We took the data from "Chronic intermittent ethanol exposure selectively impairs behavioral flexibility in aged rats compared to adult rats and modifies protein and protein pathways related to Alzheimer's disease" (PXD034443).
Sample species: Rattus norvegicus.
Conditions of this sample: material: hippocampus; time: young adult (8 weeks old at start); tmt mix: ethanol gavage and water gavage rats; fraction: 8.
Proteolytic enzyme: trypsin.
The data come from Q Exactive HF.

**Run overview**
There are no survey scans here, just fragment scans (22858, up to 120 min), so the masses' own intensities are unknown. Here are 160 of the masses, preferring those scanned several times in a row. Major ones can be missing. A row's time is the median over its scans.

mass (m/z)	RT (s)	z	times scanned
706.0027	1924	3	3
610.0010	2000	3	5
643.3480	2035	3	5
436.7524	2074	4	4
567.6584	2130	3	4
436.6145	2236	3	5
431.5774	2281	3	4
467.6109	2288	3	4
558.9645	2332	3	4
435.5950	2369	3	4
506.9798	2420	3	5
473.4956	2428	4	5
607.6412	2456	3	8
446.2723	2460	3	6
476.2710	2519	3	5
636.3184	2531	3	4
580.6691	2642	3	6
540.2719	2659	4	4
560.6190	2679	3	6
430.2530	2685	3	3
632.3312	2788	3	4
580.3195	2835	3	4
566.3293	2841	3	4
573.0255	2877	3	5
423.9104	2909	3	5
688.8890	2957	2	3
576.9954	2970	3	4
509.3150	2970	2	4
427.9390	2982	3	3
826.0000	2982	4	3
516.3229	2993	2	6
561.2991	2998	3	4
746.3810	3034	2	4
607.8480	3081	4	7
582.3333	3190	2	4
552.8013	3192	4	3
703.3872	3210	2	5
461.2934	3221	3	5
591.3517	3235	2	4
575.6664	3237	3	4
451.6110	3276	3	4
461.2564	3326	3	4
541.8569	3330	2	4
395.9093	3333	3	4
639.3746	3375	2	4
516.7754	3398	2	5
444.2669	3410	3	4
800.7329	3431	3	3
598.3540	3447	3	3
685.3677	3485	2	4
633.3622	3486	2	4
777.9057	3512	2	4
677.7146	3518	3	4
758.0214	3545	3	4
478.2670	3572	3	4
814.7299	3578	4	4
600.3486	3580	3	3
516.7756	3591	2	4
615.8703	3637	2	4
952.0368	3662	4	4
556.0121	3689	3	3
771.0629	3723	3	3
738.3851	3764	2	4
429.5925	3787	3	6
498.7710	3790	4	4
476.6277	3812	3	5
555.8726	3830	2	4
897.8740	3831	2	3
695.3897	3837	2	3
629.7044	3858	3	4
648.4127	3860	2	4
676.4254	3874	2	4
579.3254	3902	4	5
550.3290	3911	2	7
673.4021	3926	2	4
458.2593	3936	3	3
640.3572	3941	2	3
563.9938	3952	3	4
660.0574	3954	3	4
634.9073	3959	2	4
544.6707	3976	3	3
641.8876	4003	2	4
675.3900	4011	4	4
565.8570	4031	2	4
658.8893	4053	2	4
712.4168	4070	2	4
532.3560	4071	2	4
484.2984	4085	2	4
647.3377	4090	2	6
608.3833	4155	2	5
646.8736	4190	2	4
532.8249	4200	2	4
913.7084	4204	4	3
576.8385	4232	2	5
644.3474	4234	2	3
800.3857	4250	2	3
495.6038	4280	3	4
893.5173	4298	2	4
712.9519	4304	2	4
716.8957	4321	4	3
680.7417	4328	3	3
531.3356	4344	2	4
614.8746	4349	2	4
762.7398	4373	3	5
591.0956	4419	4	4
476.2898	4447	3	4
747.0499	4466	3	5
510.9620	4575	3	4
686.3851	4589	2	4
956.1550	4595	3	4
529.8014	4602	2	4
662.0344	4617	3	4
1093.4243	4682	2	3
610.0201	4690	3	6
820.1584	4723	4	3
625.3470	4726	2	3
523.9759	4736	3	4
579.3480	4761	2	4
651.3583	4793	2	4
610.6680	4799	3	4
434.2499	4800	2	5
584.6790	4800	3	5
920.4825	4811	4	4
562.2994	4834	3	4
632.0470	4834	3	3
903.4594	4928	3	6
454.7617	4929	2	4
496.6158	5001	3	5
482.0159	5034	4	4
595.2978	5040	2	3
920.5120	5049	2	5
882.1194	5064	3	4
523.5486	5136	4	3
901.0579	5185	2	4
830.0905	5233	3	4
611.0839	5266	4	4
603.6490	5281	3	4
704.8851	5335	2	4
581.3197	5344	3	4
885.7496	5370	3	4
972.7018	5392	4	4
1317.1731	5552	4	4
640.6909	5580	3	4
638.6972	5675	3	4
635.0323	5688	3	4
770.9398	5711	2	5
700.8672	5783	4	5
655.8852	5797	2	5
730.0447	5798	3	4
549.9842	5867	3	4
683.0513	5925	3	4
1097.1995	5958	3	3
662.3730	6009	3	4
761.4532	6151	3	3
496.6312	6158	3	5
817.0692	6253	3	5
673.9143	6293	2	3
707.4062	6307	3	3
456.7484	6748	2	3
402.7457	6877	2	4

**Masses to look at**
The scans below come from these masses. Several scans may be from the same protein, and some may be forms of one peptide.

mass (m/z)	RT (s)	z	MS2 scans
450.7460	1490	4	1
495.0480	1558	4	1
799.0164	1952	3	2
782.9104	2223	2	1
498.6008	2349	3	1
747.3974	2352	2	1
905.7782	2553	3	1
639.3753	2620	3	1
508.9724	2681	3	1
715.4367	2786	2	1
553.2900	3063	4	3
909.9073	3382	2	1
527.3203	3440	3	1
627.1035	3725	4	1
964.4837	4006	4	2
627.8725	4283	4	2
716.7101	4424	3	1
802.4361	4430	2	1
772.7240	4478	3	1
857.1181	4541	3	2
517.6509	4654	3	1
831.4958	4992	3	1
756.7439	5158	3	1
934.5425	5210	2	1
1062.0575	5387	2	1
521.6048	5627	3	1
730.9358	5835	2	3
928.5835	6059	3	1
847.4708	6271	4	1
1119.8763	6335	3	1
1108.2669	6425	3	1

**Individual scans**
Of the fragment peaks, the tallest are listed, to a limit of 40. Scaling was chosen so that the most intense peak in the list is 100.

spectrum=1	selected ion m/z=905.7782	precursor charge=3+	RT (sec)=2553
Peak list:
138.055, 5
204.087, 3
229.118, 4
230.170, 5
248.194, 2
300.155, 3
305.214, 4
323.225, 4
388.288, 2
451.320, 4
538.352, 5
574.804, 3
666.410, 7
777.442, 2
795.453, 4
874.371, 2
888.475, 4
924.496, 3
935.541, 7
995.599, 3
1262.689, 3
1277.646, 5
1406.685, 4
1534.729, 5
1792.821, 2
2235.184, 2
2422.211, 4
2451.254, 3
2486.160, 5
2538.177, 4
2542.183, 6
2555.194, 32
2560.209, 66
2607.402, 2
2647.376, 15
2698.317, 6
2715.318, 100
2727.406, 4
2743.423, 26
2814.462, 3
Call: unknown

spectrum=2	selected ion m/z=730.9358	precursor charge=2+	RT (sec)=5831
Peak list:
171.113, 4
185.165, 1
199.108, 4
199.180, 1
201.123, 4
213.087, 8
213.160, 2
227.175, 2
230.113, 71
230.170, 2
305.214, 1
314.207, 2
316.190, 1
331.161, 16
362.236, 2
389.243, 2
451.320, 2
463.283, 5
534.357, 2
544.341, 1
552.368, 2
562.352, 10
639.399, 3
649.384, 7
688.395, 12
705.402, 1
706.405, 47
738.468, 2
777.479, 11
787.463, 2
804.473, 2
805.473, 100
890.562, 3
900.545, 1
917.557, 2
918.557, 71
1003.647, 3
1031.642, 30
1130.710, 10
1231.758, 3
Call: (+304.21)-GTVSGVLLVTPN
Conf.: very high
Protein: Oxidation resistance protein 1 (Oxr1, Q4V8B0)
Ion assignments: 805.473 -> b_6+ | 918.557 -> b_7+ | 230.113 -> y_2+ | 706.405 -> b_5+ | 1031.642 -> b_8+ | 331.161 -> y_3+ | 688.395 -> b_5-H2O+ | 777.479 -> a_6+ | 562.352 -> b_3+ | 1130.710 -> b_9+ | 213.087 -> y_2-NH3+ | 649.384 -> b_4+ | 463.283 -> b_2+ | 199.108 -> TP internal | 201.123 -> TV internal | 171.113 -> TP-CO internal | 890.562 -> a_7+ | 1003.647 -> a_8+ | 1231.758 -> b_10+ | 314.207 -> LVT internal | 227.175 -> LL internal | 213.160 -> VL internal | 534.357 -> a_3+ | 787.463 -> b_6-H2O+ | 362.236 -> b_1+ | 199.180 -> LL-CO internal | 185.165 -> VL-CO internal | 900.545 -> b_7-H2O+ | 544.341 -> b_3-H2O+ | 305.214 -> cleaved tag

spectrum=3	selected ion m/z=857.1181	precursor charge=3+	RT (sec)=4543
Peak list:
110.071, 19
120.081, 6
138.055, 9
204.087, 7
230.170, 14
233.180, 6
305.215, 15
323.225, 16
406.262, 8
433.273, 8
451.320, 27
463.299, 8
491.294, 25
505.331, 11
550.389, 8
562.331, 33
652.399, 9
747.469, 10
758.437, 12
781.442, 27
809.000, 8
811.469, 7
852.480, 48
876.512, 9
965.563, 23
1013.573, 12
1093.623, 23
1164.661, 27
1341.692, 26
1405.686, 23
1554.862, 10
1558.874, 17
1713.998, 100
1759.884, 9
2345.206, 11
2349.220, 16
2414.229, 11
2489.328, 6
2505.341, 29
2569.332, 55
Call: (+304.21)-TVFEALQAPAC(+57.02)HENM(+15.99)VK(+304.21)
Conf.: very high
Protein: AP-2 complex subunit alpha (Ap2a1, A0A8I6A4J2)
Ion assignments: 2569.332 -> precursor+ | 852.480 -> b_5+ | 451.320 -> y_1+ | 781.442 -> b_4+ | 1164.661 -> b_8+ | 1341.692 -> y_9-CH4SO+ | 965.563 -> b_6+ | 1405.686 -> y_9+ | 1093.623 -> b_7+ | 110.071 -> Imm-H | 305.215 -> cleaved tag | 1013.573 -> y_6-CH4SO+ | 505.331 -> b_2+ | 747.469 -> y_4-CH4SO+ | 652.399 -> b_3+ | 876.512 -> y_5-CH4SO+ | 406.262 -> b_1+ | 550.389 -> y_2+ | 811.469 -> y_4+ | 120.081 -> Imm-F

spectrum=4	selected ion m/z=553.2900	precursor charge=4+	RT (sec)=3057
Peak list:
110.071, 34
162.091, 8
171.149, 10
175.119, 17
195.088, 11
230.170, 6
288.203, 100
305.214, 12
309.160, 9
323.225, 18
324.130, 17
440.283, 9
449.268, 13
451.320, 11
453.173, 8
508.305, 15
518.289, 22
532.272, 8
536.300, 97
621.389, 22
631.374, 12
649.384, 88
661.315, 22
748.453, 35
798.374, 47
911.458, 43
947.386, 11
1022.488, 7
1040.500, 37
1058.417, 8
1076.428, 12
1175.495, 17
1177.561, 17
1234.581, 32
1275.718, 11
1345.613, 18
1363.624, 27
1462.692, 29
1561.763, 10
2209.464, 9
Call: (+304.21)-SGSIVVEGHELHEEDIR
Conf.: very high
Protein: Isoleucine--tRNA ligase, cytoplasmic (Iars1, F1LS86)
Ion assignments: 288.203 -> y_2+ | 536.300 -> b_3+ | 649.384 -> b_4+ | 798.374 -> y_6+ | 911.458 -> y_7+ | 1040.500 -> y_8+ | 748.453 -> b_5+ | 110.071 -> Imm-H | 1234.581 -> y_10+ | 1462.692 -> y_12+ | 1363.624 -> y_11+ | 621.389 -> a_4+ | 661.315 -> y_5+ | 518.289 -> b_3-H2O+ | 1345.613 -> y_11-H2O+ | 324.130 -> EGH internal | 1177.561 -> y_9+ | 175.119 -> y_1+ | 508.305 -> a_3+ | 449.268 -> b_2+ | 305.214 -> cleaved tag | 631.374 -> b_4-H2O+ | 195.088 -> GH internal | 1561.763 -> y_13+ | 453.173 -> EGHE internal | 532.272 -> y_4+ | 1022.488 -> y_8-H2O+

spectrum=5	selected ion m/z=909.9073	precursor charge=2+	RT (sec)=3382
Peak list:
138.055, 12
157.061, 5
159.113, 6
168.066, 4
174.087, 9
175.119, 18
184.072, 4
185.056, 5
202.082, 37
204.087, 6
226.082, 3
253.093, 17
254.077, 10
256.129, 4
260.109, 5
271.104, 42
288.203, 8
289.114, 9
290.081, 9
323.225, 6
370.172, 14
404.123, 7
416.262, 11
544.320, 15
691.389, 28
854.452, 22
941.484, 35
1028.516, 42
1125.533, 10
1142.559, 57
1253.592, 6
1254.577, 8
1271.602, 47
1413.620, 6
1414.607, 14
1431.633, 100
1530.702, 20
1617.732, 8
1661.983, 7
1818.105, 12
Call: NSSVC(+57.02)ENSSYFQQLR
Conf.: very high
Protein: 7-methylguanosine phosphate-specific 5'-nucleotidase (Nt5c3b, Q6AYP7)
Ion assignments: 1431.633 -> y_11+ | 1142.559 -> y_9+ | 1271.602 -> y_10+ | 1028.516 -> y_8+ | 271.104 -> b_3-H2O+ | 202.082 -> b_2+ | 941.484 -> y_7+ | 691.389 -> y_5+ | 854.452 -> y_6+ | 1530.702 -> y_12+ | 175.119 -> y_1+ | 544.320 -> y_4+ | 370.172 -> b_4-H2O+ | 1414.607 -> y_11-NH3+ | 416.262 -> y_3+ | 1125.533 -> y_9-NH3+ | 174.087 -> a_2+ | 290.081 -> C(+57.02)E internal | 289.114 -> b_3+ | 1617.732 -> y_13+ | 288.203 -> y_2+ | 1254.577 -> y_10-NH3+ | 404.123 -> C(+57.02)EN internal | 1253.592 -> y_10-H2O+ | 1413.620 -> y_11-H2O+ | 185.056 -> b_2-NH3+ | 184.072 -> b_2-H2O+

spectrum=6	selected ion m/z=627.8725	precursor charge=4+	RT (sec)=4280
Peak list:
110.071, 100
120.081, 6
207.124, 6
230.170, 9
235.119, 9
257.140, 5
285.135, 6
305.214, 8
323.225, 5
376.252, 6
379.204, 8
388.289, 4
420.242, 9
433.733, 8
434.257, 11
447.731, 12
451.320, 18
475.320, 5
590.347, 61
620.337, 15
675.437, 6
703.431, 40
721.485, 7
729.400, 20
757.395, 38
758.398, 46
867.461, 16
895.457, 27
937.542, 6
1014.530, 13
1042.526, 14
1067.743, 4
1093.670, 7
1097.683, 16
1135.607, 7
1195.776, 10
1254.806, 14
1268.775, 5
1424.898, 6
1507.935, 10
Call: (+304.21)-AVDIPHM(+15.99)DIEALK(+304.21)K(+304.21)
Conf.: very high
Protein: Large ribosomal subunit protein uL1 (Rpl10a, P62907)
Ion assignments: 110.071 -> Imm-H | 590.347 -> b_3+ | 703.431 -> b_4+ | 451.320 -> y_1+ | 1507.935 -> y_8-CH4SO+ | 305.214 -> cleaved tag | 1135.607 -> b_8-CH4SO+ | 376.252 -> b_1+ | 1424.898 -> y_7+ | 937.542 -> b_6+ | 675.437 -> a_4+ | 475.320 -> b_2+ | 1067.743 -> y_4+

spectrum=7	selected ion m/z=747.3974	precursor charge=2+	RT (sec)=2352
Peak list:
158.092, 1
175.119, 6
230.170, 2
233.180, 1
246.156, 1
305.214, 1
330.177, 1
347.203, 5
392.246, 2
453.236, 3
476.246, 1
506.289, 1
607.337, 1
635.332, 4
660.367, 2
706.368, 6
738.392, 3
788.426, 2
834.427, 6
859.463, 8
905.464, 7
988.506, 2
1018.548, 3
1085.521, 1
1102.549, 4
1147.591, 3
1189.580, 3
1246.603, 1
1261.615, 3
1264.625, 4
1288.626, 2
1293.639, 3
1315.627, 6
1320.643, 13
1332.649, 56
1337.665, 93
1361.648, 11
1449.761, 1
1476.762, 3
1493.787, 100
Call: (+304.21)-SNEAQAIETAR
Conf.: very high
Protein: Ubiquitin-conjugating enzyme E2 N (Ube2n, Q9EQX9)
Ion assignments: 1493.787 -> precursor+ | 859.463 -> y_8+ | 905.464 -> b_6+ | 834.427 -> b_5+ | 706.368 -> b_4+ | 175.119 -> y_1+ | 347.203 -> y_3+ | 635.332 -> b_3+ | 1102.549 -> y_10+ | 738.392 -> precursor-H2O++ | 1147.591 -> b_8+ | 1018.548 -> b_7+ | 660.367 -> y_6+ | 392.246 -> b_1+ | 988.506 -> y_9+ | 788.426 -> y_7+ | 476.246 -> y_4+ | 246.156 -> y_2+ | 1085.521 -> y_10-NH3+ | 506.289 -> b_2+ | 158.092 -> y_1-NH3+ | 330.177 -> y_3-NH3+ | 305.214 -> cleaved tag | 607.337 -> a_3+

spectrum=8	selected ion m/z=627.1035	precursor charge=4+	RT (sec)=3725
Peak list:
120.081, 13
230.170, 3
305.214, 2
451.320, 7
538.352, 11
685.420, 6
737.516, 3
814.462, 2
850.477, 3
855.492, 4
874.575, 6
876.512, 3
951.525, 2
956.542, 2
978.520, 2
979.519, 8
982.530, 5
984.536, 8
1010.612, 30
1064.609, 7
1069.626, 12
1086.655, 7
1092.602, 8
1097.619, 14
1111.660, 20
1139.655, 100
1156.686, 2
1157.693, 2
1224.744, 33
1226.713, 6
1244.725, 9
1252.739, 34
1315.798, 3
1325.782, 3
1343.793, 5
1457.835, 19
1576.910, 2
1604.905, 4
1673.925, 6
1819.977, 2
Call: (+304.21)-K(+304.21)HPDASVNFSEFSK(+304.21)
Conf.: very high
Protein: High mobility group protein B1 (Hmgb1, P63159)
Ion assignments: 1457.835 -> b_8+ | 120.081 -> Imm-F | 1069.626 -> b_4-NH3+ | 538.352 -> y_2+ | 1244.725 -> b_6+ | 984.536 -> b_12++ | 451.320 -> y_1+ | 1086.655 -> b_4+ | 1226.713 -> b_6-H2O+ | 685.420 -> y_3+ | 1673.925 -> b_10-H2O+ | 874.575 -> b_2+ | 1343.793 -> b_7+ | 1604.905 -> b_9+ | 1315.798 -> a_7+ | 1325.782 -> b_7-H2O+ | 737.516 -> b_1+ | 305.214 -> cleaved tag | 1157.693 -> b_5+ | 814.462 -> y_4+ | 1576.910 -> a_9+

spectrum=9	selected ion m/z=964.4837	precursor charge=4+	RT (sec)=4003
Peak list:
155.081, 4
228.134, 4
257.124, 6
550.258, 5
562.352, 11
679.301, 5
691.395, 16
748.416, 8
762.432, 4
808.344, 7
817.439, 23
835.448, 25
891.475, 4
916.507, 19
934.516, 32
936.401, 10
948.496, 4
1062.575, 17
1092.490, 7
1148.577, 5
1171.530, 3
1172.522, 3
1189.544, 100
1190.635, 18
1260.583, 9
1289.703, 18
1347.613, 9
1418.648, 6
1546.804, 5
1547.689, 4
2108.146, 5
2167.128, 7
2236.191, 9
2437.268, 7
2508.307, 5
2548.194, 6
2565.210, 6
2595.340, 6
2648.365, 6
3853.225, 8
Call: (+304.21)-GTVEGSVQQVQEEK(+304.21)EAEASAPGVQEESSSNR
Conf.: very high
Protein: PHD finger protein 24 (Phf24, A0A8I6GMB9)
Ion assignments: 1189.544 -> y_11+ | 934.516 -> b_7+ | 835.448 -> b_6+ | 817.439 -> b_6-H2O+ | 916.507 -> b_7-H2O+ | 1190.635 -> b_9+ | 1289.703 -> b_10+ | 1062.575 -> b_8+ | 691.395 -> b_4+ | 562.352 -> b_3+ | 936.401 -> y_8+ | 1260.583 -> y_12+ | 1347.613 -> y_13+ | 748.416 -> b_5+ | 808.344 -> y_7+ | 1092.490 -> y_10+ | 2437.268 -> b_17+ | 2548.194 -> y_21-H2O+ | 2648.365 -> b_20-H2O+ | 2595.340 -> b_19+ | 1418.648 -> y_14+ | 257.124 -> QQ internal | 2508.307 -> b_18+ | 2108.146 -> b_14+ | 550.258 -> y_5+ | 679.301 -> y_6+ | 1546.804 -> b_12+ | 228.134 -> VQ internal | 1547.689 -> y_15+ | 762.432 -> EK(+304.21)EA internal | 155.081 -> PG internal | 1172.522 -> y_11-NH3+ | 1171.530 -> y_11-H2O+

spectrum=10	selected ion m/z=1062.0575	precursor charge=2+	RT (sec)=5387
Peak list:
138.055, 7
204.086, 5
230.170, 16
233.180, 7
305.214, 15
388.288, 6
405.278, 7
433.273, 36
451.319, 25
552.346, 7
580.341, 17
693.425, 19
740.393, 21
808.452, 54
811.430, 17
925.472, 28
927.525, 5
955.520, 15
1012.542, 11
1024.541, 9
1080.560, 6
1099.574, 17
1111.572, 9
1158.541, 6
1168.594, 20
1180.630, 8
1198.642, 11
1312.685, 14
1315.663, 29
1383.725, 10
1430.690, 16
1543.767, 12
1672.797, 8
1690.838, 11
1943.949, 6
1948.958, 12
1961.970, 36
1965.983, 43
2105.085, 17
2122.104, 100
Call: (+304.21)-QFLDFGSVNAC(+57.02)EK(+304.21)
Conf.: very high
Protein: [Pyruvate dehydrogenase (acetyl-transferring)] kinase isozyme 1, mitochondrial (Pdk1, Q63065)
Ion assignments: 808.452 -> b_4+ | 433.273 -> b_1+ | 1315.663 -> y_9+ | 925.472 -> y_5+ | 451.319 -> y_1+ | 740.393 -> y_3+ | 1168.594 -> y_8+ | 693.425 -> b_3+ | 811.430 -> y_4+ | 1099.574 -> b_7+ | 580.341 -> b_2+ | 1430.690 -> y_10+ | 955.520 -> b_5+ | 305.214 -> cleaved tag | 1312.685 -> b_9+ | 1690.838 -> y_12+ | 1198.642 -> b_8+ | 1012.542 -> b_6+ | 1383.725 -> b_10+ | 1024.541 -> y_6+ | 1111.572 -> y_7+ | 1180.630 -> b_8-H2O+ | 1672.797 -> b_12+ | 405.278 -> a_1+ | 552.346 -> a_2+ | 927.525 -> a_5+

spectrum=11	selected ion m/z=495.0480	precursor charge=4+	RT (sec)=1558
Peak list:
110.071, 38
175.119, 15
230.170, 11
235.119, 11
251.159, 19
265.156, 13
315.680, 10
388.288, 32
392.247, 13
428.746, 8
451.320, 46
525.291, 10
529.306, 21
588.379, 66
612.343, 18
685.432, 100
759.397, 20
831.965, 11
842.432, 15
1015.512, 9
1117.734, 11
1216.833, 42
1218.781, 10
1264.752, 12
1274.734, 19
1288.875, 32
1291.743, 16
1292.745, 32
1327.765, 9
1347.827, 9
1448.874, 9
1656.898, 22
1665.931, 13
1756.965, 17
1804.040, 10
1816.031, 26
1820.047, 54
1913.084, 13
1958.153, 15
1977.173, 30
Call: (+304.21)-SHTETK(+304.21)PHK(+304.21)
Conf.: very high
Protein: Zinc finger protein 384 (Znf384, Q9EQJ4)
Ion assignments: 685.432 -> y_3+ | 588.379 -> y_2+ | 451.320 -> y_1+ | 110.071 -> Imm-H | 1292.745 -> b_6+ | 1977.173 -> precursor+ | 529.306 -> b_2+ | 759.397 -> b_4+ | 1274.734 -> b_6-H2O+ | 612.343 -> b_3-H2O+ | 842.432 -> b_5-H2O+ | 265.156 -> b_2++ | 392.247 -> b_1+ | 1264.752 -> a_6+ | 235.119 -> PH internal | 1117.734 -> y_4+ | 315.680 -> b_3++ | 1218.781 -> y_5+ | 1347.827 -> y_6+ | 1448.874 -> y_7+

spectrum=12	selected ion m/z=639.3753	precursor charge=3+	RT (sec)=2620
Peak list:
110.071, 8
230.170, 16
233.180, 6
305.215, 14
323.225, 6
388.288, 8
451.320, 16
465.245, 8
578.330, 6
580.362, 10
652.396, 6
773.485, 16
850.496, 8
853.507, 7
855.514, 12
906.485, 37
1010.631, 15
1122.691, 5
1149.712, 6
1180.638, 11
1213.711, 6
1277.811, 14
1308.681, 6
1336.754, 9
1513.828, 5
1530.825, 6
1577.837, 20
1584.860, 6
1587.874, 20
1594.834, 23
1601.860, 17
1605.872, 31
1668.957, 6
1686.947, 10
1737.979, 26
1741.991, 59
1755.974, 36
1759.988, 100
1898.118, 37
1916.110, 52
Call: (+304.21)-C(+57.02)IK(+304.21)PNDEK(+304.21)
Conf.: high
Protein: Unconventional myosin-Vb (Myo5b, P70569)
Ion assignments: 1916.110 -> precursor+ | 906.485 -> y_5+ | 451.320 -> y_1+ | 1010.631 -> b_3+ | 305.215 -> cleaved tag | 580.362 -> y_2+ | 1336.754 -> b_6+ | 465.245 -> b_1+ | 578.330 -> b_2+

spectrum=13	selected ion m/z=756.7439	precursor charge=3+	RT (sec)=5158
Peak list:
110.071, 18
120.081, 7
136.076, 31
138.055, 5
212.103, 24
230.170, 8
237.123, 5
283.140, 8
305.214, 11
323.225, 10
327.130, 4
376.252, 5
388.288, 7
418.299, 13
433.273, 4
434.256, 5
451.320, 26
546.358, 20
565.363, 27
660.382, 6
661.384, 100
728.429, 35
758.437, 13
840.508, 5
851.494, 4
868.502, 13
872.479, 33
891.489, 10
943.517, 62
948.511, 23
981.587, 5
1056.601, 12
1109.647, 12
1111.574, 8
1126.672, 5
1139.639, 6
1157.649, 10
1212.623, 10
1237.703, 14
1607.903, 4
Call: (+304.21)-AGIDPNAITYGYYNK(+304.21)
Conf.: very high
Protein: DENN domain containing 4A (Dennd4a, D4A518)
Ion assignments: 661.384 -> b_4+ | 943.517 -> b_7+ | 728.429 -> y_3+ | 872.479 -> b_6+ | 136.076 -> Imm-Y | 565.363 -> y_2+ | 451.320 -> y_1+ | 212.103 -> PN internal | 948.511 -> y_5+ | 546.358 -> b_3+ | 758.437 -> b_5+ | 1056.601 -> b_8+ | 305.214 -> cleaved tag | 1157.649 -> b_9+ | 1212.623 -> y_7+ | 891.489 -> y_4+ | 1111.574 -> y_6+ | 283.140 -> PNA internal | 1139.639 -> b_9-H2O+ | 376.252 -> b_1+ | 433.273 -> b_2+ | 327.130 -> DPN internal

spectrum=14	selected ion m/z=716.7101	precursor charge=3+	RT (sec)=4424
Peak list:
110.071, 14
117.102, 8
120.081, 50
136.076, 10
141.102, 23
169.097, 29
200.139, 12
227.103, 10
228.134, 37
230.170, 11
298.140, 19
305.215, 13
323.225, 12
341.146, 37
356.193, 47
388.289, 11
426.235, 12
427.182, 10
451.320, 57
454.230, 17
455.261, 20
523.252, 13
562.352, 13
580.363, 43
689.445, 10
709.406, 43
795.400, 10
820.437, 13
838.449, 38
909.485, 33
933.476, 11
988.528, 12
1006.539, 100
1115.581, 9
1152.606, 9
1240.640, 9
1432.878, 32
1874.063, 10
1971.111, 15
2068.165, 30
Call: VQQVPENISFPAEEEK(+304.21)
Conf.: very high
Protein: Isoleucine--tRNA ligase, cytoplasmic (Iars1, F1LS86)
Ion assignments: 1006.539 -> y_6+ | 451.320 -> y_1+ | 120.081 -> Imm-F | 356.193 -> b_3+ | 580.363 -> y_2+ | 709.406 -> y_3+ | 838.449 -> y_4+ | 228.134 -> b_2+ | 341.146 -> PEN internal | 909.485 -> y_5+ | 169.097 -> PA internal | 141.102 -> PA-CO internal | 455.261 -> b_4+ | 298.140 -> PAE internal | 454.230 -> QVPE internal | 820.437 -> y_4-H2O+ | 305.215 -> cleaved tag | 562.352 -> y_2-H2O+ | 988.528 -> y_6-H2O+ | 200.139 -> a_2+ | 427.182 -> PAEE internal | 227.103 -> PE internal | 795.400 -> b_7+ | 1240.640 -> y_8+

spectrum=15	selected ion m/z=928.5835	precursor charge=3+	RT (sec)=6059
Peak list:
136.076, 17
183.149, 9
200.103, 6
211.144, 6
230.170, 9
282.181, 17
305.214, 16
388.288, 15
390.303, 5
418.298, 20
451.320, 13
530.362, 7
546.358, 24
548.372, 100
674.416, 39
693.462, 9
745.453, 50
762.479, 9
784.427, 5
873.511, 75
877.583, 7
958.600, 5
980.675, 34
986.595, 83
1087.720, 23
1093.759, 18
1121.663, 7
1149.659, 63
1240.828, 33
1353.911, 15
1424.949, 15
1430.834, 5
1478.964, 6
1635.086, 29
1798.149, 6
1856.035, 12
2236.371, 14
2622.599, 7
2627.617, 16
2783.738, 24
Call: (+304.21)-LQQAQLYPIAIFIK(+304.21)PK(+304.21)
Conf.: very high
Protein: Disks large homolog 3 (Dlg3, Q62936)
Ion assignments: 548.372 -> y_2+ | 986.595 -> b_6+ | 873.511 -> b_5+ | 1149.659 -> b_7+ | 745.453 -> b_4+ | 674.416 -> b_3+ | 980.675 -> y_3+ | 1240.828 -> y_5+ | 1635.086 -> y_9+ | 2783.738 -> precursor+ | 546.358 -> b_2+ | 418.298 -> b_1+ | 1093.759 -> y_4+ | 136.076 -> Imm-Y | 282.181 -> PIA internal | 305.214 -> cleaved tag | 1353.911 -> y_6+ | 1424.949 -> y_7+ | 2236.371 -> b_14+ | 451.320 -> y_1+ | 693.462 -> FIK(+304.21) internal | 183.149 -> PI-CO internal | 530.362 -> y_2-H2O+ | 1121.663 -> a_7+ | 1798.149 -> y_10+ | 211.144 -> PI internal | 200.103 -> QA internal | 390.303 -> a_1+ | 1430.834 -> b_10+ | 958.600 -> a_6+

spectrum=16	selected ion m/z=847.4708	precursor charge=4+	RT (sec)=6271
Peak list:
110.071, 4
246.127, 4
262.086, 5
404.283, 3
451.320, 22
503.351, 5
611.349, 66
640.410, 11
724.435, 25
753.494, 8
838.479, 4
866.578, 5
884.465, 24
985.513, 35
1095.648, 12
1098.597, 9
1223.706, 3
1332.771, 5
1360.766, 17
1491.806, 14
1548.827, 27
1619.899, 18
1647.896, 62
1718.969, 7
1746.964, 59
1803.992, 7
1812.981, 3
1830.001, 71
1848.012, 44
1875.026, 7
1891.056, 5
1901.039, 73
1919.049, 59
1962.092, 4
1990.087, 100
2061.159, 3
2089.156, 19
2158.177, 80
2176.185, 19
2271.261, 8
Call: (+304.21)-VVHLLNDQHMGVVTAAVSLITC(+57.02)LC(+57.02)K(+304.21)
Conf.: very high
Protein: AP-2 complex subunit alpha (Ap2a1, A0A8I6A4J2)
Ion assignments: 1990.087 -> b_16+ | 2158.177 -> b_18-H2O+ | 1901.039 -> b_15-H2O+ | 1830.001 -> b_14-H2O+ | 611.349 -> y_2+ | 1647.896 -> b_12+ | 1919.049 -> b_15+ | 1746.964 -> b_13+ | 1848.012 -> b_14+ | 985.513 -> y_5+ | 1548.827 -> b_11+ | 724.435 -> y_3+ | 884.465 -> y_4+ | 451.320 -> y_1+ | 2089.156 -> b_17+ | 2176.185 -> b_18+ | 1619.899 -> a_12+ | 1360.766 -> b_9+ | 1491.806 -> b_10+ | 1095.648 -> b_7+ | 640.410 -> b_3+ | 1098.597 -> y_6+ | 2271.261 -> b_19-H2O+ | 753.494 -> b_4+ | 1718.969 -> a_13+ | 1332.771 -> a_9+ | 866.578 -> b_5+ | 503.351 -> b_2+ | 1891.056 -> a_15+ | 262.086 -> TC(+57.02) internal | 110.071 -> Imm-H | 1962.092 -> a_16+ | 404.283 -> b_1+ | 2061.159 -> a_17+ | 1223.706 -> b_8+

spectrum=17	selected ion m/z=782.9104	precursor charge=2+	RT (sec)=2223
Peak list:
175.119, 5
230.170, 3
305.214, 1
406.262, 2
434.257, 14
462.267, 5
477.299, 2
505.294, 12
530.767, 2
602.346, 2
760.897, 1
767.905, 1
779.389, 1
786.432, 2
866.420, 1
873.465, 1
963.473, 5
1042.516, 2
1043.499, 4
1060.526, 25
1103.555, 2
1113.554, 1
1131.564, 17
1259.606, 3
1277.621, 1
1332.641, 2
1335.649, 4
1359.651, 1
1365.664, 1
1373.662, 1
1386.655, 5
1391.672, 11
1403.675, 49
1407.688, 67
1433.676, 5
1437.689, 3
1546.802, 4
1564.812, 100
Call: (+304.21)-EAPPSSTESSIR
Conf.: very high
Protein: Oxidation resistance protein 1 (Oxr1, Q4V8B0)
Ion assignments: 1564.812 -> precursor+ | 1060.526 -> y_10+ | 1131.564 -> y_11+ | 434.257 -> b_1+ | 505.294 -> b_2+ | 462.267 -> y_4+ | 175.119 -> y_1+ | 963.473 -> y_9+ | 1043.499 -> y_10-NH3+ | 1259.606 -> b_10-H2O+ | 477.299 -> a_2+ | 406.262 -> a_1+ | 530.767 -> y_10++ | 786.432 -> b_5+ | 602.346 -> b_3+ | 1103.555 -> b_8+ | 1042.516 -> y_10-H2O+ | 305.214 -> cleaved tag | 1113.554 -> y_11-H2O+ | 1277.621 -> b_10+ | 779.389 -> y_7+ | 866.420 -> y_8+ | 873.465 -> b_6+

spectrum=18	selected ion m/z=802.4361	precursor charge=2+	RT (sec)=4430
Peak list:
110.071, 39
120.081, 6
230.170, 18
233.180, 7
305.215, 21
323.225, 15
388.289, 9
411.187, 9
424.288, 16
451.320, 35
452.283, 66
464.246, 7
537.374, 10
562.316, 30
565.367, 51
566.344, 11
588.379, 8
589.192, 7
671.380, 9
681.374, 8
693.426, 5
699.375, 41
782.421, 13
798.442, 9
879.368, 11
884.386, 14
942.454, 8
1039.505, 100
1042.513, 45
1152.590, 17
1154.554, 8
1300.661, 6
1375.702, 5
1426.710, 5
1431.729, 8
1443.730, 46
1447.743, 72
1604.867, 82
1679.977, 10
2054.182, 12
Call: (+304.21)-FLPC(+57.02)TDDK(+304.21)
Conf.: very high
Protein: DDB1- and CUL4-associated factor 6 (Dcaf6, A0A8I5ZQH9)
Ion assignments: 1039.505 -> y_6+ | 452.283 -> b_1+ | 565.367 -> b_2+ | 451.320 -> y_1+ | 305.215 -> cleaved tag | 1152.590 -> y_7+ | 424.288 -> a_1+ | 782.421 -> y_4+ | 566.344 -> y_2+ | 537.374 -> a_2+ | 681.374 -> y_3+ | 942.454 -> y_5+ | 589.192 -> PC(+57.02)TDD internal | 120.081 -> Imm-F

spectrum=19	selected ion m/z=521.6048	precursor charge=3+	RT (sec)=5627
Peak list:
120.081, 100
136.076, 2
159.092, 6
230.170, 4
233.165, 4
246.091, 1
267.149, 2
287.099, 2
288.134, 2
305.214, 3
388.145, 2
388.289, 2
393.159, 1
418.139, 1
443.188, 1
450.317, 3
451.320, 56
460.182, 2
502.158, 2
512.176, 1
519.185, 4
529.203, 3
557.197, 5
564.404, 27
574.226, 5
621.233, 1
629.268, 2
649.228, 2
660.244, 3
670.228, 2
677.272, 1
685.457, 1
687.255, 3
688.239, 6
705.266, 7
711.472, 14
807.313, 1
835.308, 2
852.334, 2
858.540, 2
Call: WTGDNMFFIK(+304.21)
Conf.: very high
Protein: Oxidation resistance protein 1 (Oxr1, Q4V8B0)
Ion assignments: 120.081 -> Imm-F | 451.320 -> y_1+ | 564.404 -> y_2+ | 711.472 -> y_3+ | 705.266 -> b_6+ | 159.092 -> Imm-W | 688.239 -> b_6-NH3+ | 557.197 -> b_5-NH3+ | 574.226 -> b_5+ | 305.214 -> cleaved tag | 687.255 -> b_6-H2O+ | 388.145 -> TGDN internal | 852.334 -> b_7+ | 835.308 -> b_7-NH3+ | 460.182 -> b_4+ | 288.134 -> b_2+ | 287.099 -> GDN internal | 858.540 -> y_4+ | 677.272 -> a_6+ | 246.091 -> NM internal | 418.139 -> GDNM internal | 393.159 -> NMF internal

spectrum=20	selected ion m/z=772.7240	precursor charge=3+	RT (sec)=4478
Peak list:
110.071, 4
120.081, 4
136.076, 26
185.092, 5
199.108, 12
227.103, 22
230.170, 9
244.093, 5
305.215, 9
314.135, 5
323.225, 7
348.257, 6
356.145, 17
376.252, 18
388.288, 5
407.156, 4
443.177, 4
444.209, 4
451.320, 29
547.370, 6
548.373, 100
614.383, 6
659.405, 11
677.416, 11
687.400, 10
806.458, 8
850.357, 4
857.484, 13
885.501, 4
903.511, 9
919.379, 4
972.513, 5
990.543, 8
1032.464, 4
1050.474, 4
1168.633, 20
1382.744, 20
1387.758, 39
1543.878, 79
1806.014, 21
Call: VTNEYNESLLYSPEEPK(+304.21)
Conf.: very high
Protein: NAD kinase 2, mitochondrial (Nadk2, Q1HCL7)
Ion assignments: 548.373 -> y_2+ | 451.320 -> y_1+ | 136.076 -> Imm-Y | 356.145 -> PEE internal | 659.405 -> y_3-H2O+ | 677.416 -> y_3+ | 903.511 -> y_5+ | 305.215 -> cleaved tag | 990.543 -> y_6+ | 806.458 -> y_4+ | 314.135 -> SPE internal | 1032.464 -> b_9-H2O+ | 919.379 -> b_8-H2O+ | 444.209 -> b_4+ | 1050.474 -> b_9+ | 850.357 -> b_7+ | 885.501 -> y_5-H2O+ | 443.177 -> SPEE internal | 407.156 -> NEY internal

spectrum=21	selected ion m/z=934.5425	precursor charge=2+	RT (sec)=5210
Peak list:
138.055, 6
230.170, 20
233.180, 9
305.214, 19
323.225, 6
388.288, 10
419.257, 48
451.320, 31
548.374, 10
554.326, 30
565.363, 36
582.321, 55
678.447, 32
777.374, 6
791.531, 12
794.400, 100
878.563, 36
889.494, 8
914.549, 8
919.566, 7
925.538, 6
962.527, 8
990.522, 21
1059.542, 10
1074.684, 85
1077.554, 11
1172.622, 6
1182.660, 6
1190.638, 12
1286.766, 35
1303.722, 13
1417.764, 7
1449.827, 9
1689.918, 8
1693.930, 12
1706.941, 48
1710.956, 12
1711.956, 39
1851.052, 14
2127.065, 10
Call: (+304.21)-NYPDPVSIINK(+304.21)
Conf.: very high
Protein: Isoleucine--tRNA ligase, cytoplasmic (Iars1, F1LS86)
Ion assignments: 794.400 -> b_4+ | 1074.684 -> y_7+ | 582.321 -> b_2+ | 419.257 -> b_1+ | 565.363 -> y_2+ | 878.563 -> y_5+ | 1286.766 -> y_9+ | 678.447 -> y_3+ | 451.320 -> y_1+ | 554.326 -> a_2+ | 990.522 -> b_6+ | 305.214 -> cleaved tag | 1303.722 -> b_9+ | 791.531 -> y_4+ | 1190.638 -> b_8+ | 1077.554 -> b_7+ | 1059.542 -> b_7-H2O+ | 1449.827 -> y_10+ | 962.527 -> a_6+ | 1417.764 -> b_10+ | 1172.622 -> b_8-H2O+ | 777.374 -> b_4-NH3+ | 925.538 -> precursor-H2O++

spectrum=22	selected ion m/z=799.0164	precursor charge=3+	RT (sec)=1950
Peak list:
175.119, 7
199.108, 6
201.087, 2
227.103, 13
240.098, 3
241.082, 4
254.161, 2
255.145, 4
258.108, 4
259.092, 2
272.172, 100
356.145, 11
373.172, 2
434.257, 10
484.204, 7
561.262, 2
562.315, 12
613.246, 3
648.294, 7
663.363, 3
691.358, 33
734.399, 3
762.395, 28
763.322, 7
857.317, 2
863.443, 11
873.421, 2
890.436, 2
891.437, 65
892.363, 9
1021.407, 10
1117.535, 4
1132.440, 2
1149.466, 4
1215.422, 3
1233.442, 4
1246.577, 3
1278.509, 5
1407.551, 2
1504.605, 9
Call: (+304.21)-EQEAEPEEQEEDSSSDPR
Conf.: very high
Protein: Microfibrillar-associated protein 1A (Mfap1a, D4ACM9)
Ion assignments: 272.172 -> y_2+ | 891.437 -> b_5+ | 691.358 -> b_3+ | 762.395 -> b_4+ | 227.103 -> EP internal | 562.315 -> b_2+ | 863.443 -> a_5+ | 356.145 -> EPE internal | 434.257 -> b_1+ | 1021.407 -> y_9+ | 892.363 -> y_8+ | 1504.605 -> y_13+ | 175.119 -> y_1+ | 763.322 -> y_7+ | 484.204 -> PEEQ internal | 648.294 -> y_6+ | 199.108 -> EP-CO internal | 1278.509 -> y_11+ | 1117.535 -> b_7+ | 1149.466 -> y_10+ | 241.082 -> EE-H2O internal | 255.145 -> y_2-NH3+ | 258.108 -> QE internal | 734.399 -> a_4+ | 613.246 -> PEEQE internal | 663.363 -> a_3+ | 1246.577 -> b_8+ | 240.098 -> QE-H2O internal | 1132.440 -> y_10-NH3+ | 561.262 -> y_5+ | 873.421 -> b_5-H2O+ | 201.087 -> EA internal | 1407.551 -> y_12+ | 259.092 -> EE internal | 254.161 -> y_2-H2O+

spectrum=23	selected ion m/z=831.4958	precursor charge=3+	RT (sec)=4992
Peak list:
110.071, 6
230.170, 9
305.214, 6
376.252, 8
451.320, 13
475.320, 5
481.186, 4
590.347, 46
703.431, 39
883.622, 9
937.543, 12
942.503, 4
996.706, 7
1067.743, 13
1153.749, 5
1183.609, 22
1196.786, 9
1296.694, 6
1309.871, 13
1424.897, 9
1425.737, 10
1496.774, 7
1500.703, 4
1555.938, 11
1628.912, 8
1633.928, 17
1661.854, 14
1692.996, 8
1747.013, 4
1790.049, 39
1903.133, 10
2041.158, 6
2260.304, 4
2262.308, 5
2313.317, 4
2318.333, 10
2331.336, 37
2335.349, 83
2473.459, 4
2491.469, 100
Compared with scan 6, this peptide measures about 16.00 Da lighter. Shared peaks include scan 6's b_1+, b_2+, b_3+, b_4+, b_6+, y_1+, y_4+ and y_7+.
Call: (+304.21)-AVDIPHMDIEALK(+304.21)K(+304.21)
Conf.: very high
Protein: Large ribosomal subunit protein uL1 (Rpl10a, P62907)
Ion assignments: 590.347 -> b_3+ | 703.431 -> b_4+ | 1790.049 -> y_10+ | 1183.609 -> b_8+ | 1309.871 -> y_6+ | 451.320 -> y_1+ | 1067.743 -> y_4+ | 937.543 -> b_6+ | 1555.938 -> y_8+ | 1425.737 -> b_10+ | 1903.133 -> y_11+ | 1196.786 -> y_5+ | 883.622 -> y_2+ | 1424.897 -> y_7+ | 1692.996 -> y_9+ | 376.252 -> b_1+ | 996.706 -> y_3+ | 1496.774 -> b_11+ | 305.214 -> cleaved tag | 110.071 -> Imm-H | 1296.694 -> b_9+ | 475.320 -> b_2+ | 481.186 -> PHMD internal

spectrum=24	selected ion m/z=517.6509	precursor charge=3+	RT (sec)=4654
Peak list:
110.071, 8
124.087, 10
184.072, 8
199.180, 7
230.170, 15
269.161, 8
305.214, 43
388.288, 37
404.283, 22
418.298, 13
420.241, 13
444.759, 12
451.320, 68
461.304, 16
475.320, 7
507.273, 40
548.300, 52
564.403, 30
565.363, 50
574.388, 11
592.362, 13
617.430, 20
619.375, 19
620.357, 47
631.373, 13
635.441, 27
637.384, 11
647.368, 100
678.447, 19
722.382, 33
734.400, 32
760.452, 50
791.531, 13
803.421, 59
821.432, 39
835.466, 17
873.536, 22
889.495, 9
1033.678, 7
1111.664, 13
Call: (+304.21)-DSLNS(-18.01)IALK(+304.21)
Conf.: low
Protein: Oxidation resistance protein 1 (Oxr1, Q4V8B0), if the peptide is right
Ion assignments: 451.320 -> y_1+ | 803.421 -> b_5+ | 620.357 -> b_3+ | 305.214 -> cleaved tag | 507.273 -> b_2+ | 734.400 -> b_4+ | 564.403 -> y_2+ | 635.441 -> y_3+ | 617.430 -> y_3-H2O+ | 420.241 -> b_1+ | 592.362 -> a_3+

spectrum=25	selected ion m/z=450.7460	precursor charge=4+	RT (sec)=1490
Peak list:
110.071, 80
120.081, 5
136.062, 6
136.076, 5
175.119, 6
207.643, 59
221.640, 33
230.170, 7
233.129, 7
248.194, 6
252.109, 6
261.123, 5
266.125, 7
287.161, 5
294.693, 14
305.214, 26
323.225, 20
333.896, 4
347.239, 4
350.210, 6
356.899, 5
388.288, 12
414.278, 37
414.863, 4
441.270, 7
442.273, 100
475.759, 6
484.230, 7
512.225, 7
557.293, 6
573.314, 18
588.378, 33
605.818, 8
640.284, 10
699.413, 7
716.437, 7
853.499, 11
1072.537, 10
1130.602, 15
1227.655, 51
Call: (+304.21)-HMPYNHQHK(+304.21)
Conf.: very high
Protein: Acyl-CoA (8-3)-desaturase (Fads1, Q920R3)
Ion assignments: 442.273 -> b_1+ | 110.071 -> Imm-H | 1227.655 -> y_7+ | 414.278 -> a_1+ | 588.378 -> y_2+ | 221.640 -> b_1++ | 305.214 -> cleaved tag | 573.314 -> b_2+ | 1130.602 -> y_6+ | 294.693 -> y_2++ | 853.499 -> y_4+ | 640.284 -> PYNHQ internal | 605.818 -> y_7-NH3++ | 512.225 -> PYNH internal | 266.125 -> HQ internal | 716.437 -> y_3+ | 233.129 -> PY-CO internal | 699.413 -> y_3-NH3+ | 350.210 -> y_3-NH3++ | 475.759 -> y_5-NH3++ | 252.109 -> NH internal | 557.293 -> y_6-NH3++ | 261.123 -> PY internal | 287.161 -> b_2++ | 136.076 -> Imm-Y

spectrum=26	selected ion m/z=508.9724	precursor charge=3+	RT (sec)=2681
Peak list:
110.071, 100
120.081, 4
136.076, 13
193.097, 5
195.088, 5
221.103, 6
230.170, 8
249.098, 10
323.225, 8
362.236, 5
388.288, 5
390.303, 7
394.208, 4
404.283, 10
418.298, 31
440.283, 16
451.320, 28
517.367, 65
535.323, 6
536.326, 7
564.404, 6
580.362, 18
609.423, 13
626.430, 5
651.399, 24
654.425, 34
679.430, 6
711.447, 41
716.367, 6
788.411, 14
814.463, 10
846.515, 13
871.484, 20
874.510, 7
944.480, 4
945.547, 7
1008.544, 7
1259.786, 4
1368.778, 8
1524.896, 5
Call: (+304.21)-IVHGYAEK(+304.21)
Conf.: very high
Protein: Zinc finger protein 652 (Znf652, A1L1J6)
Ion assignments: 110.071 -> Imm-H | 517.367 -> b_2+ | 711.447 -> b_4+ | 654.425 -> b_3+ | 418.298 -> b_1+ | 451.320 -> y_1+ | 651.399 -> y_3+ | 871.484 -> y_5+ | 580.362 -> y_2+ | 846.515 -> a_5+ | 136.076 -> Imm-Y | 814.463 -> y_4+ | 874.510 -> b_5+ | 1008.544 -> y_6+ | 390.303 -> a_1+ | 945.547 -> b_6+ | 626.430 -> a_3+ | 1524.896 -> precursor+ | 195.088 -> HG internal

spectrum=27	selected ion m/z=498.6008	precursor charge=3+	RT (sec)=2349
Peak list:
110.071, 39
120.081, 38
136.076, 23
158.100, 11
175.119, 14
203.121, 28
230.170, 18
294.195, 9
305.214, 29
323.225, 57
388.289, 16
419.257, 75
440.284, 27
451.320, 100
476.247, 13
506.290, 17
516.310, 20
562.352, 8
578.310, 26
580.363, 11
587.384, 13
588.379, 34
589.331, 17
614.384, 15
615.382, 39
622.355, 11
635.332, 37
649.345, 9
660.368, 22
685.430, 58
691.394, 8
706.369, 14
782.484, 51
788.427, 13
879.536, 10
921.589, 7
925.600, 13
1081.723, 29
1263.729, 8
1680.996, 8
The same neutral mass as scan 7, at another charge and at about the same time. Shared peaks include scan 7's b_2+, b_3+, b_4+, y_1+, y_4+, y_6+ and y_7+.
Call: (+304.21)-SNEAQAIETAR
Conf.: high
Protein: Ubiquitin-conjugating enzyme E2 N (Ube2n, Q9EQX9)
Ion assignments: 635.332 -> b_3+ | 305.214 -> cleaved tag | 660.368 -> y_6+ | 589.331 -> y_5+ | 506.290 -> b_2+ | 175.119 -> y_1+ | 706.369 -> b_4+ | 788.427 -> y_7+ | 476.247 -> y_4+

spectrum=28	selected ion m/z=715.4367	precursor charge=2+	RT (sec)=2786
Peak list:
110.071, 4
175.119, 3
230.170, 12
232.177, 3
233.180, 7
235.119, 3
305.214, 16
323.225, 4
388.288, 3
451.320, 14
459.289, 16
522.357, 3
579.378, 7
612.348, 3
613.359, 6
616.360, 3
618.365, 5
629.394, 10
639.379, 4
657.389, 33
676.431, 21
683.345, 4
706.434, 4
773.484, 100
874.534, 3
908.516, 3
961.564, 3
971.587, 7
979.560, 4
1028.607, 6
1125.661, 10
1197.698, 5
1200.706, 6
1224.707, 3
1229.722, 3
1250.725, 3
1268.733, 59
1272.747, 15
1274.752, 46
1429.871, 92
Call: (+304.21)-PGPTPPGAK(+304.21)
Conf.: very high
Protein: Epsin-1 (Epn1, O88339)
Ion assignments: 773.484 -> y_5+ | 1429.871 -> precursor+ | 657.389 -> b_4+ | 676.431 -> y_4+ | 305.214 -> cleaved tag | 459.289 -> b_2+ | 451.320 -> y_1+ | 629.394 -> a_4+ | 579.378 -> y_3+ | 971.587 -> y_7+ | 1028.607 -> y_8+ | 979.560 -> b_8+ | 639.379 -> b_4-H2O+ | 706.434 -> precursor-H2O++ | 874.534 -> y_6+ | 522.357 -> y_2+ | 908.516 -> b_7+

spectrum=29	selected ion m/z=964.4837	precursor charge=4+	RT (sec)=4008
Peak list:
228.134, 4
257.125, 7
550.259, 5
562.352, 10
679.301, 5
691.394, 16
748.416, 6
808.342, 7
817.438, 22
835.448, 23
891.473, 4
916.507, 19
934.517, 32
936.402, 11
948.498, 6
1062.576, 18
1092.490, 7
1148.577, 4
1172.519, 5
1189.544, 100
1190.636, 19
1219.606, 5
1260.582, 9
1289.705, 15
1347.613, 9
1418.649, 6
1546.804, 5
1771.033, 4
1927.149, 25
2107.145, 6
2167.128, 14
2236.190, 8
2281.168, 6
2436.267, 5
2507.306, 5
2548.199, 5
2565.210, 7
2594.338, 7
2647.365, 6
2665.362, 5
Same precursor as scan 9 and at about the same time. The peaks in common include scan 9's y_6+, y_7+, y_8+, y_10+, y_11+, y_12+, y_13+ and y_14+.
Call: (+304.21)-GTVEGSVQQVQEEK(+304.21)EAEASAPGVQEESSSNR
Conf.: very high
Protein: PHD finger protein 24 (Phf24, A0A8I6GMB9)
Ion assignments: 1189.544 -> y_11+ | 934.517 -> b_7+ | 835.448 -> b_6+ | 817.438 -> b_6-H2O+ | 1190.636 -> b_9+ | 916.507 -> b_7-H2O+ | 1062.576 -> b_8+ | 691.394 -> b_4+ | 1289.705 -> b_10+ | 936.402 -> y_8+ | 562.352 -> b_3+ | 1260.582 -> y_12+ | 1347.613 -> y_13+ | 1092.490 -> y_10+ | 808.342 -> y_7+ | 257.125 -> QQ internal | 1418.649 -> y_14+ | 748.416 -> b_5+ | 679.301 -> y_6+ | 550.259 -> y_5+ | 1172.519 -> y_11-NH3+ | 1546.804 -> b_12+ | 2548.199 -> y_21-H2O+ | 228.134 -> VQ internal

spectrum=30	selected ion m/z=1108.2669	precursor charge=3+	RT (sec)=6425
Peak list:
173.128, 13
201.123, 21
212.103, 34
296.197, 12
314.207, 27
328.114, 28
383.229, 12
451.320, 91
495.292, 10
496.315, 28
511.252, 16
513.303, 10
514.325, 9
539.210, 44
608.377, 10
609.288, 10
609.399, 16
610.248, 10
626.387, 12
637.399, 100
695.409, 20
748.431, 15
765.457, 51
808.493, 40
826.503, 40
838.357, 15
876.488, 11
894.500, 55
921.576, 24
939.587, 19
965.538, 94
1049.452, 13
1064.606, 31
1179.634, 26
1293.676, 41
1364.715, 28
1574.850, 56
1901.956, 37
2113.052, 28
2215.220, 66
Call: TVLLSIQALLSAPNPDDPLANDVAEQWK(+304.21)
Conf.: very high
Protein: Ubiquitin-conjugating enzyme E2 N (Ube2n, Q9EQX9)
Ion assignments: 637.399 -> y_2+ | 965.538 -> y_5+ | 451.320 -> y_1+ | 1574.850 -> y_11+ | 894.500 -> y_4+ | 765.457 -> y_3+ | 539.210 -> PNPDD internal | 1293.676 -> y_8+ | 808.493 -> b_8-H2O+ | 826.503 -> b_8+ | 1901.956 -> y_14+ | 212.103 -> PN internal | 1064.606 -> y_6+ | 496.315 -> b_5-H2O+ | 2113.052 -> y_16+ | 1364.715 -> y_9+ | 328.114 -> PDD internal | 314.207 -> b_3+ | 1179.634 -> y_7+ | 921.576 -> b_9-H2O+ | 201.123 -> b_2+ | 939.587 -> b_9+ | 609.399 -> b_6-H2O+ | 511.252 -> PLAND internal | 748.431 -> y_3-NH3+ | 173.128 -> a_2+ | 383.229 -> y_3++ | 296.197 -> b_3-H2O+ | 876.488 -> y_4-H2O+ | 609.288 -> PDDPLA internal | 514.325 -> b_5+

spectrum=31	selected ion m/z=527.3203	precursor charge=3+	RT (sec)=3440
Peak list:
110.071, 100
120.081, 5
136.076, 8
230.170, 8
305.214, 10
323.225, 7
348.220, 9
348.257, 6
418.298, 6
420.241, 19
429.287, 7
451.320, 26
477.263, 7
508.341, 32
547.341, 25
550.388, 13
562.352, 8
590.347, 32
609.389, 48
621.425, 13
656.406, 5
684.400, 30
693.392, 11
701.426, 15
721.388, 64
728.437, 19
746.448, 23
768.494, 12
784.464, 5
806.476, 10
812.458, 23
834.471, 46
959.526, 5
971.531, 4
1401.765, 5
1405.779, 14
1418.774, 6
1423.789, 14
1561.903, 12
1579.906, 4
Call: (+304.21)-LEHQFAVK(+304.21)
Conf.: very high
Protein: Alpha-mannosidase (Man2b1, F7FG85)
Ion assignments: 110.071 -> Imm-H | 684.400 -> b_3+ | 451.320 -> y_1+ | 547.341 -> b_2+ | 812.458 -> b_4+ | 550.388 -> y_2+ | 621.425 -> y_3+ | 768.494 -> y_4+ | 305.214 -> cleaved tag | 418.298 -> b_1+ | 959.526 -> b_5+ | 656.406 -> a_3+ | 120.081 -> Imm-F | 784.464 -> a_4+

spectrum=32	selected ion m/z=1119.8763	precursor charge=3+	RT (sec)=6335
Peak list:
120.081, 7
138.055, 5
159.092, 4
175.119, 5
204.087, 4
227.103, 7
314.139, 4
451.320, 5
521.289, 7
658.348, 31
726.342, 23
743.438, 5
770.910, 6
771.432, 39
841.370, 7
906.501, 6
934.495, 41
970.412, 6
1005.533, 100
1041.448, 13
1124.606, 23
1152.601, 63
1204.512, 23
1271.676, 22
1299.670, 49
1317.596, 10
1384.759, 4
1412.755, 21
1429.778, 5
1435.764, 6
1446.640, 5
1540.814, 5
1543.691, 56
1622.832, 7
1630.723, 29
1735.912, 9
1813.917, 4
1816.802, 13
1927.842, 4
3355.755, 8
Call: (+304.21)-TDHLYAFFIQWSPEIYAEDTGEYTR via the M+1 peak
Conf.: very high
Protein: Oxidation resistance protein 1 (Oxr1, Q4V8B0)
Ion assignments: 1005.533 -> b_6+ | 1152.601 -> b_7+ | 1543.691 -> y_13+ | 1299.670 -> b_8+ | 934.495 -> b_5+ | 771.432 -> b_4+ | 658.348 -> b_3+ | 1630.723 -> y_14+ | 1204.512 -> y_10+ | 1124.606 -> a_7+ | 726.342 -> y_6+ | 1271.676 -> a_8+ | 1412.755 -> b_9+ | 1041.448 -> y_9+ | 1816.802 -> y_15+ | 1317.596 -> y_11+ | 521.289 -> b_2+ | 227.103 -> PE internal | 841.370 -> y_7+ | 120.081 -> Imm-F | 906.501 -> a_5+ | 770.910 -> b_10++ | 970.412 -> y_8+ | 743.438 -> a_4+ | 1540.814 -> b_10+ | 175.119 -> y_1+ | 1446.640 -> y_12+ | 1384.759 -> a_9+ | 1927.842 -> y_16-NH3+ | 1813.917 -> b_12+ | 159.092 -> Imm-W

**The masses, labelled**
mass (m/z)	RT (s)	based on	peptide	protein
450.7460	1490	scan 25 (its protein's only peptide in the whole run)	(+304.21)-HMPYNHQHK(+304.21)	Fads1 (rests on one peptide)
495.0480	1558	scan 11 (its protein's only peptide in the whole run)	(+304.21)-SHTETK(+304.21)PHK(+304.21)	Znf384 (rests on one peptide)
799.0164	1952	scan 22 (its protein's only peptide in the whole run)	(+304.21)-EQEAEPEEQEEDSSSDPR	Mfap1a (rests on one peptide)
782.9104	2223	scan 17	(+304.21)-EAPPSSTESSIR	Oxr1
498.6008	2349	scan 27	(+304.21)-SNEAQAIETAR	Ube2n
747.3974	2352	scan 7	(+304.21)-SNEAQAIETAR	Ube2n
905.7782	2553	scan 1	unassigned	-
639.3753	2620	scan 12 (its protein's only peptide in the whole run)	(+304.21)-C(+57.02)IK(+304.21)PNDEK(+304.21)	Myo5b (rests on one peptide)
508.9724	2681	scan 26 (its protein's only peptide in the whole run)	(+304.21)-IVHGYAEK(+304.21)	Znf652 (rests on one peptide)
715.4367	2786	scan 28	(+304.21)-PGPTPPGAK(+304.21)	Epn1
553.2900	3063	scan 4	(+304.21)-SGSIVVEGHELHEEDIR	Iars1
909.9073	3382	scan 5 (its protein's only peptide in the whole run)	NSSVC(+57.02)ENSSYFQQLR	Nt5c3b (rests on one peptide)
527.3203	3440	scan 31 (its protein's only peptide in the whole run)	(+304.21)-LEHQFAVK(+304.21)	Man2b1 (rests on one peptide)
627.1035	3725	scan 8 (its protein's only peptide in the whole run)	(+304.21)-K(+304.21)HPDASVNFSEFSK(+304.21)	Hmgb1 (rests on one peptide)
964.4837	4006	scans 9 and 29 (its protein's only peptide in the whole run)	(+304.21)-GTVEGSVQQVQEEK(+304.21)EAEASAPGVQEESSSNR	Phf24 (rests on one peptide)
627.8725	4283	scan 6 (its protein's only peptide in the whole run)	(+304.21)-AVDIPHM(+15.99)DIEALK(+304.21)K(+304.21)	Rpl10a (rests on one peptide)
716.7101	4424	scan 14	VQQVPENISFPAEEEK(+304.21)	Iars1
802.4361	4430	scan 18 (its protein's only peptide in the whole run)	(+304.21)-FLPC(+57.02)TDDK(+304.21)	Dcaf6 (rests on one peptide)
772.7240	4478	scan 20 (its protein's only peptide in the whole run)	VTNEYNESLLYSPEEPK(+304.21)	Nadk2 (rests on one peptide)
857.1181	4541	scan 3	(+304.21)-TVFEALQAPAC(+57.02)HENM(+15.99)VK(+304.21)	Ap2a1
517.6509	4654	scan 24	(+304.21)-DSLNS(-18.01)IALK(+304.21) (only a guess)	Oxr1, if the peptide is right
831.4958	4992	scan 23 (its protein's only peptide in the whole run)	(+304.21)-AVDIPHMDIEALK(+304.21)K(+304.21)	Rpl10a (rests on one peptide)
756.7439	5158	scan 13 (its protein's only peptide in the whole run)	(+304.21)-AGIDPNAITYGYYNK(+304.21)	Dennd4a (rests on one peptide)
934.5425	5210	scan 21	(+304.21)-NYPDPVSIINK(+304.21)	Iars1
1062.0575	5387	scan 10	(+304.21)-QFLDFGSVNAC(+57.02)EK(+304.21)	Pdk1
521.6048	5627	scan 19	WTGDNMFFIK(+304.21)	Oxr1
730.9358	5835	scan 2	(+304.21)-GTVSGVLLVTPN	Oxr1
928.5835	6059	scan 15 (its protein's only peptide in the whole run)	(+304.21)-LQQAQLYPIAIFIK(+304.21)PK(+304.21)	Dlg3 (rests on one peptide)
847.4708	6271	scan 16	(+304.21)-VVHLLNDQHMGVVTAAVSLITC(+57.02)LC(+57.02)K(+304.21)	Ap2a1
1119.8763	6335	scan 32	(+304.21)-TDHLYAFFIQWSPEIYAEDTGEYTR via the M+1 peak	Oxr1
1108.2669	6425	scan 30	TVLLSIQALLSAPNPDDPLANDVAEQWK(+304.21)	Ube2n

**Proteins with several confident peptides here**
- Scans 2, 17, 19 and 32: 4 peptides of Oxidation resistance protein 1 (Oxr1, Q4V8B0). These scans cover residues 177-188, 220-231, 592-616 and 774-783 of its 839 residues. Scan 24 may belong here too.
- Scans 3 and 16: 2 peptides of AP-2 complex subunit alpha (Ap2a1, A0A8I6A4J2). These scans cover residues 227-251 and 517-533 of its 1017 residues.
- Scans 4, 14 and 21: 3 peptides of Isoleucine--tRNA ligase, cytoplasmic (Iars1, F1LS86). These scans cover residues 2-17, 607-617 and 930-946 of its 1262 residues.
- Scans 7, 27 and 30: 2 peptides of Ubiquitin-conjugating enzyme E2 N (Ube2n, Q9EQX9). These scans cover residues 103-141 of its 152 residues.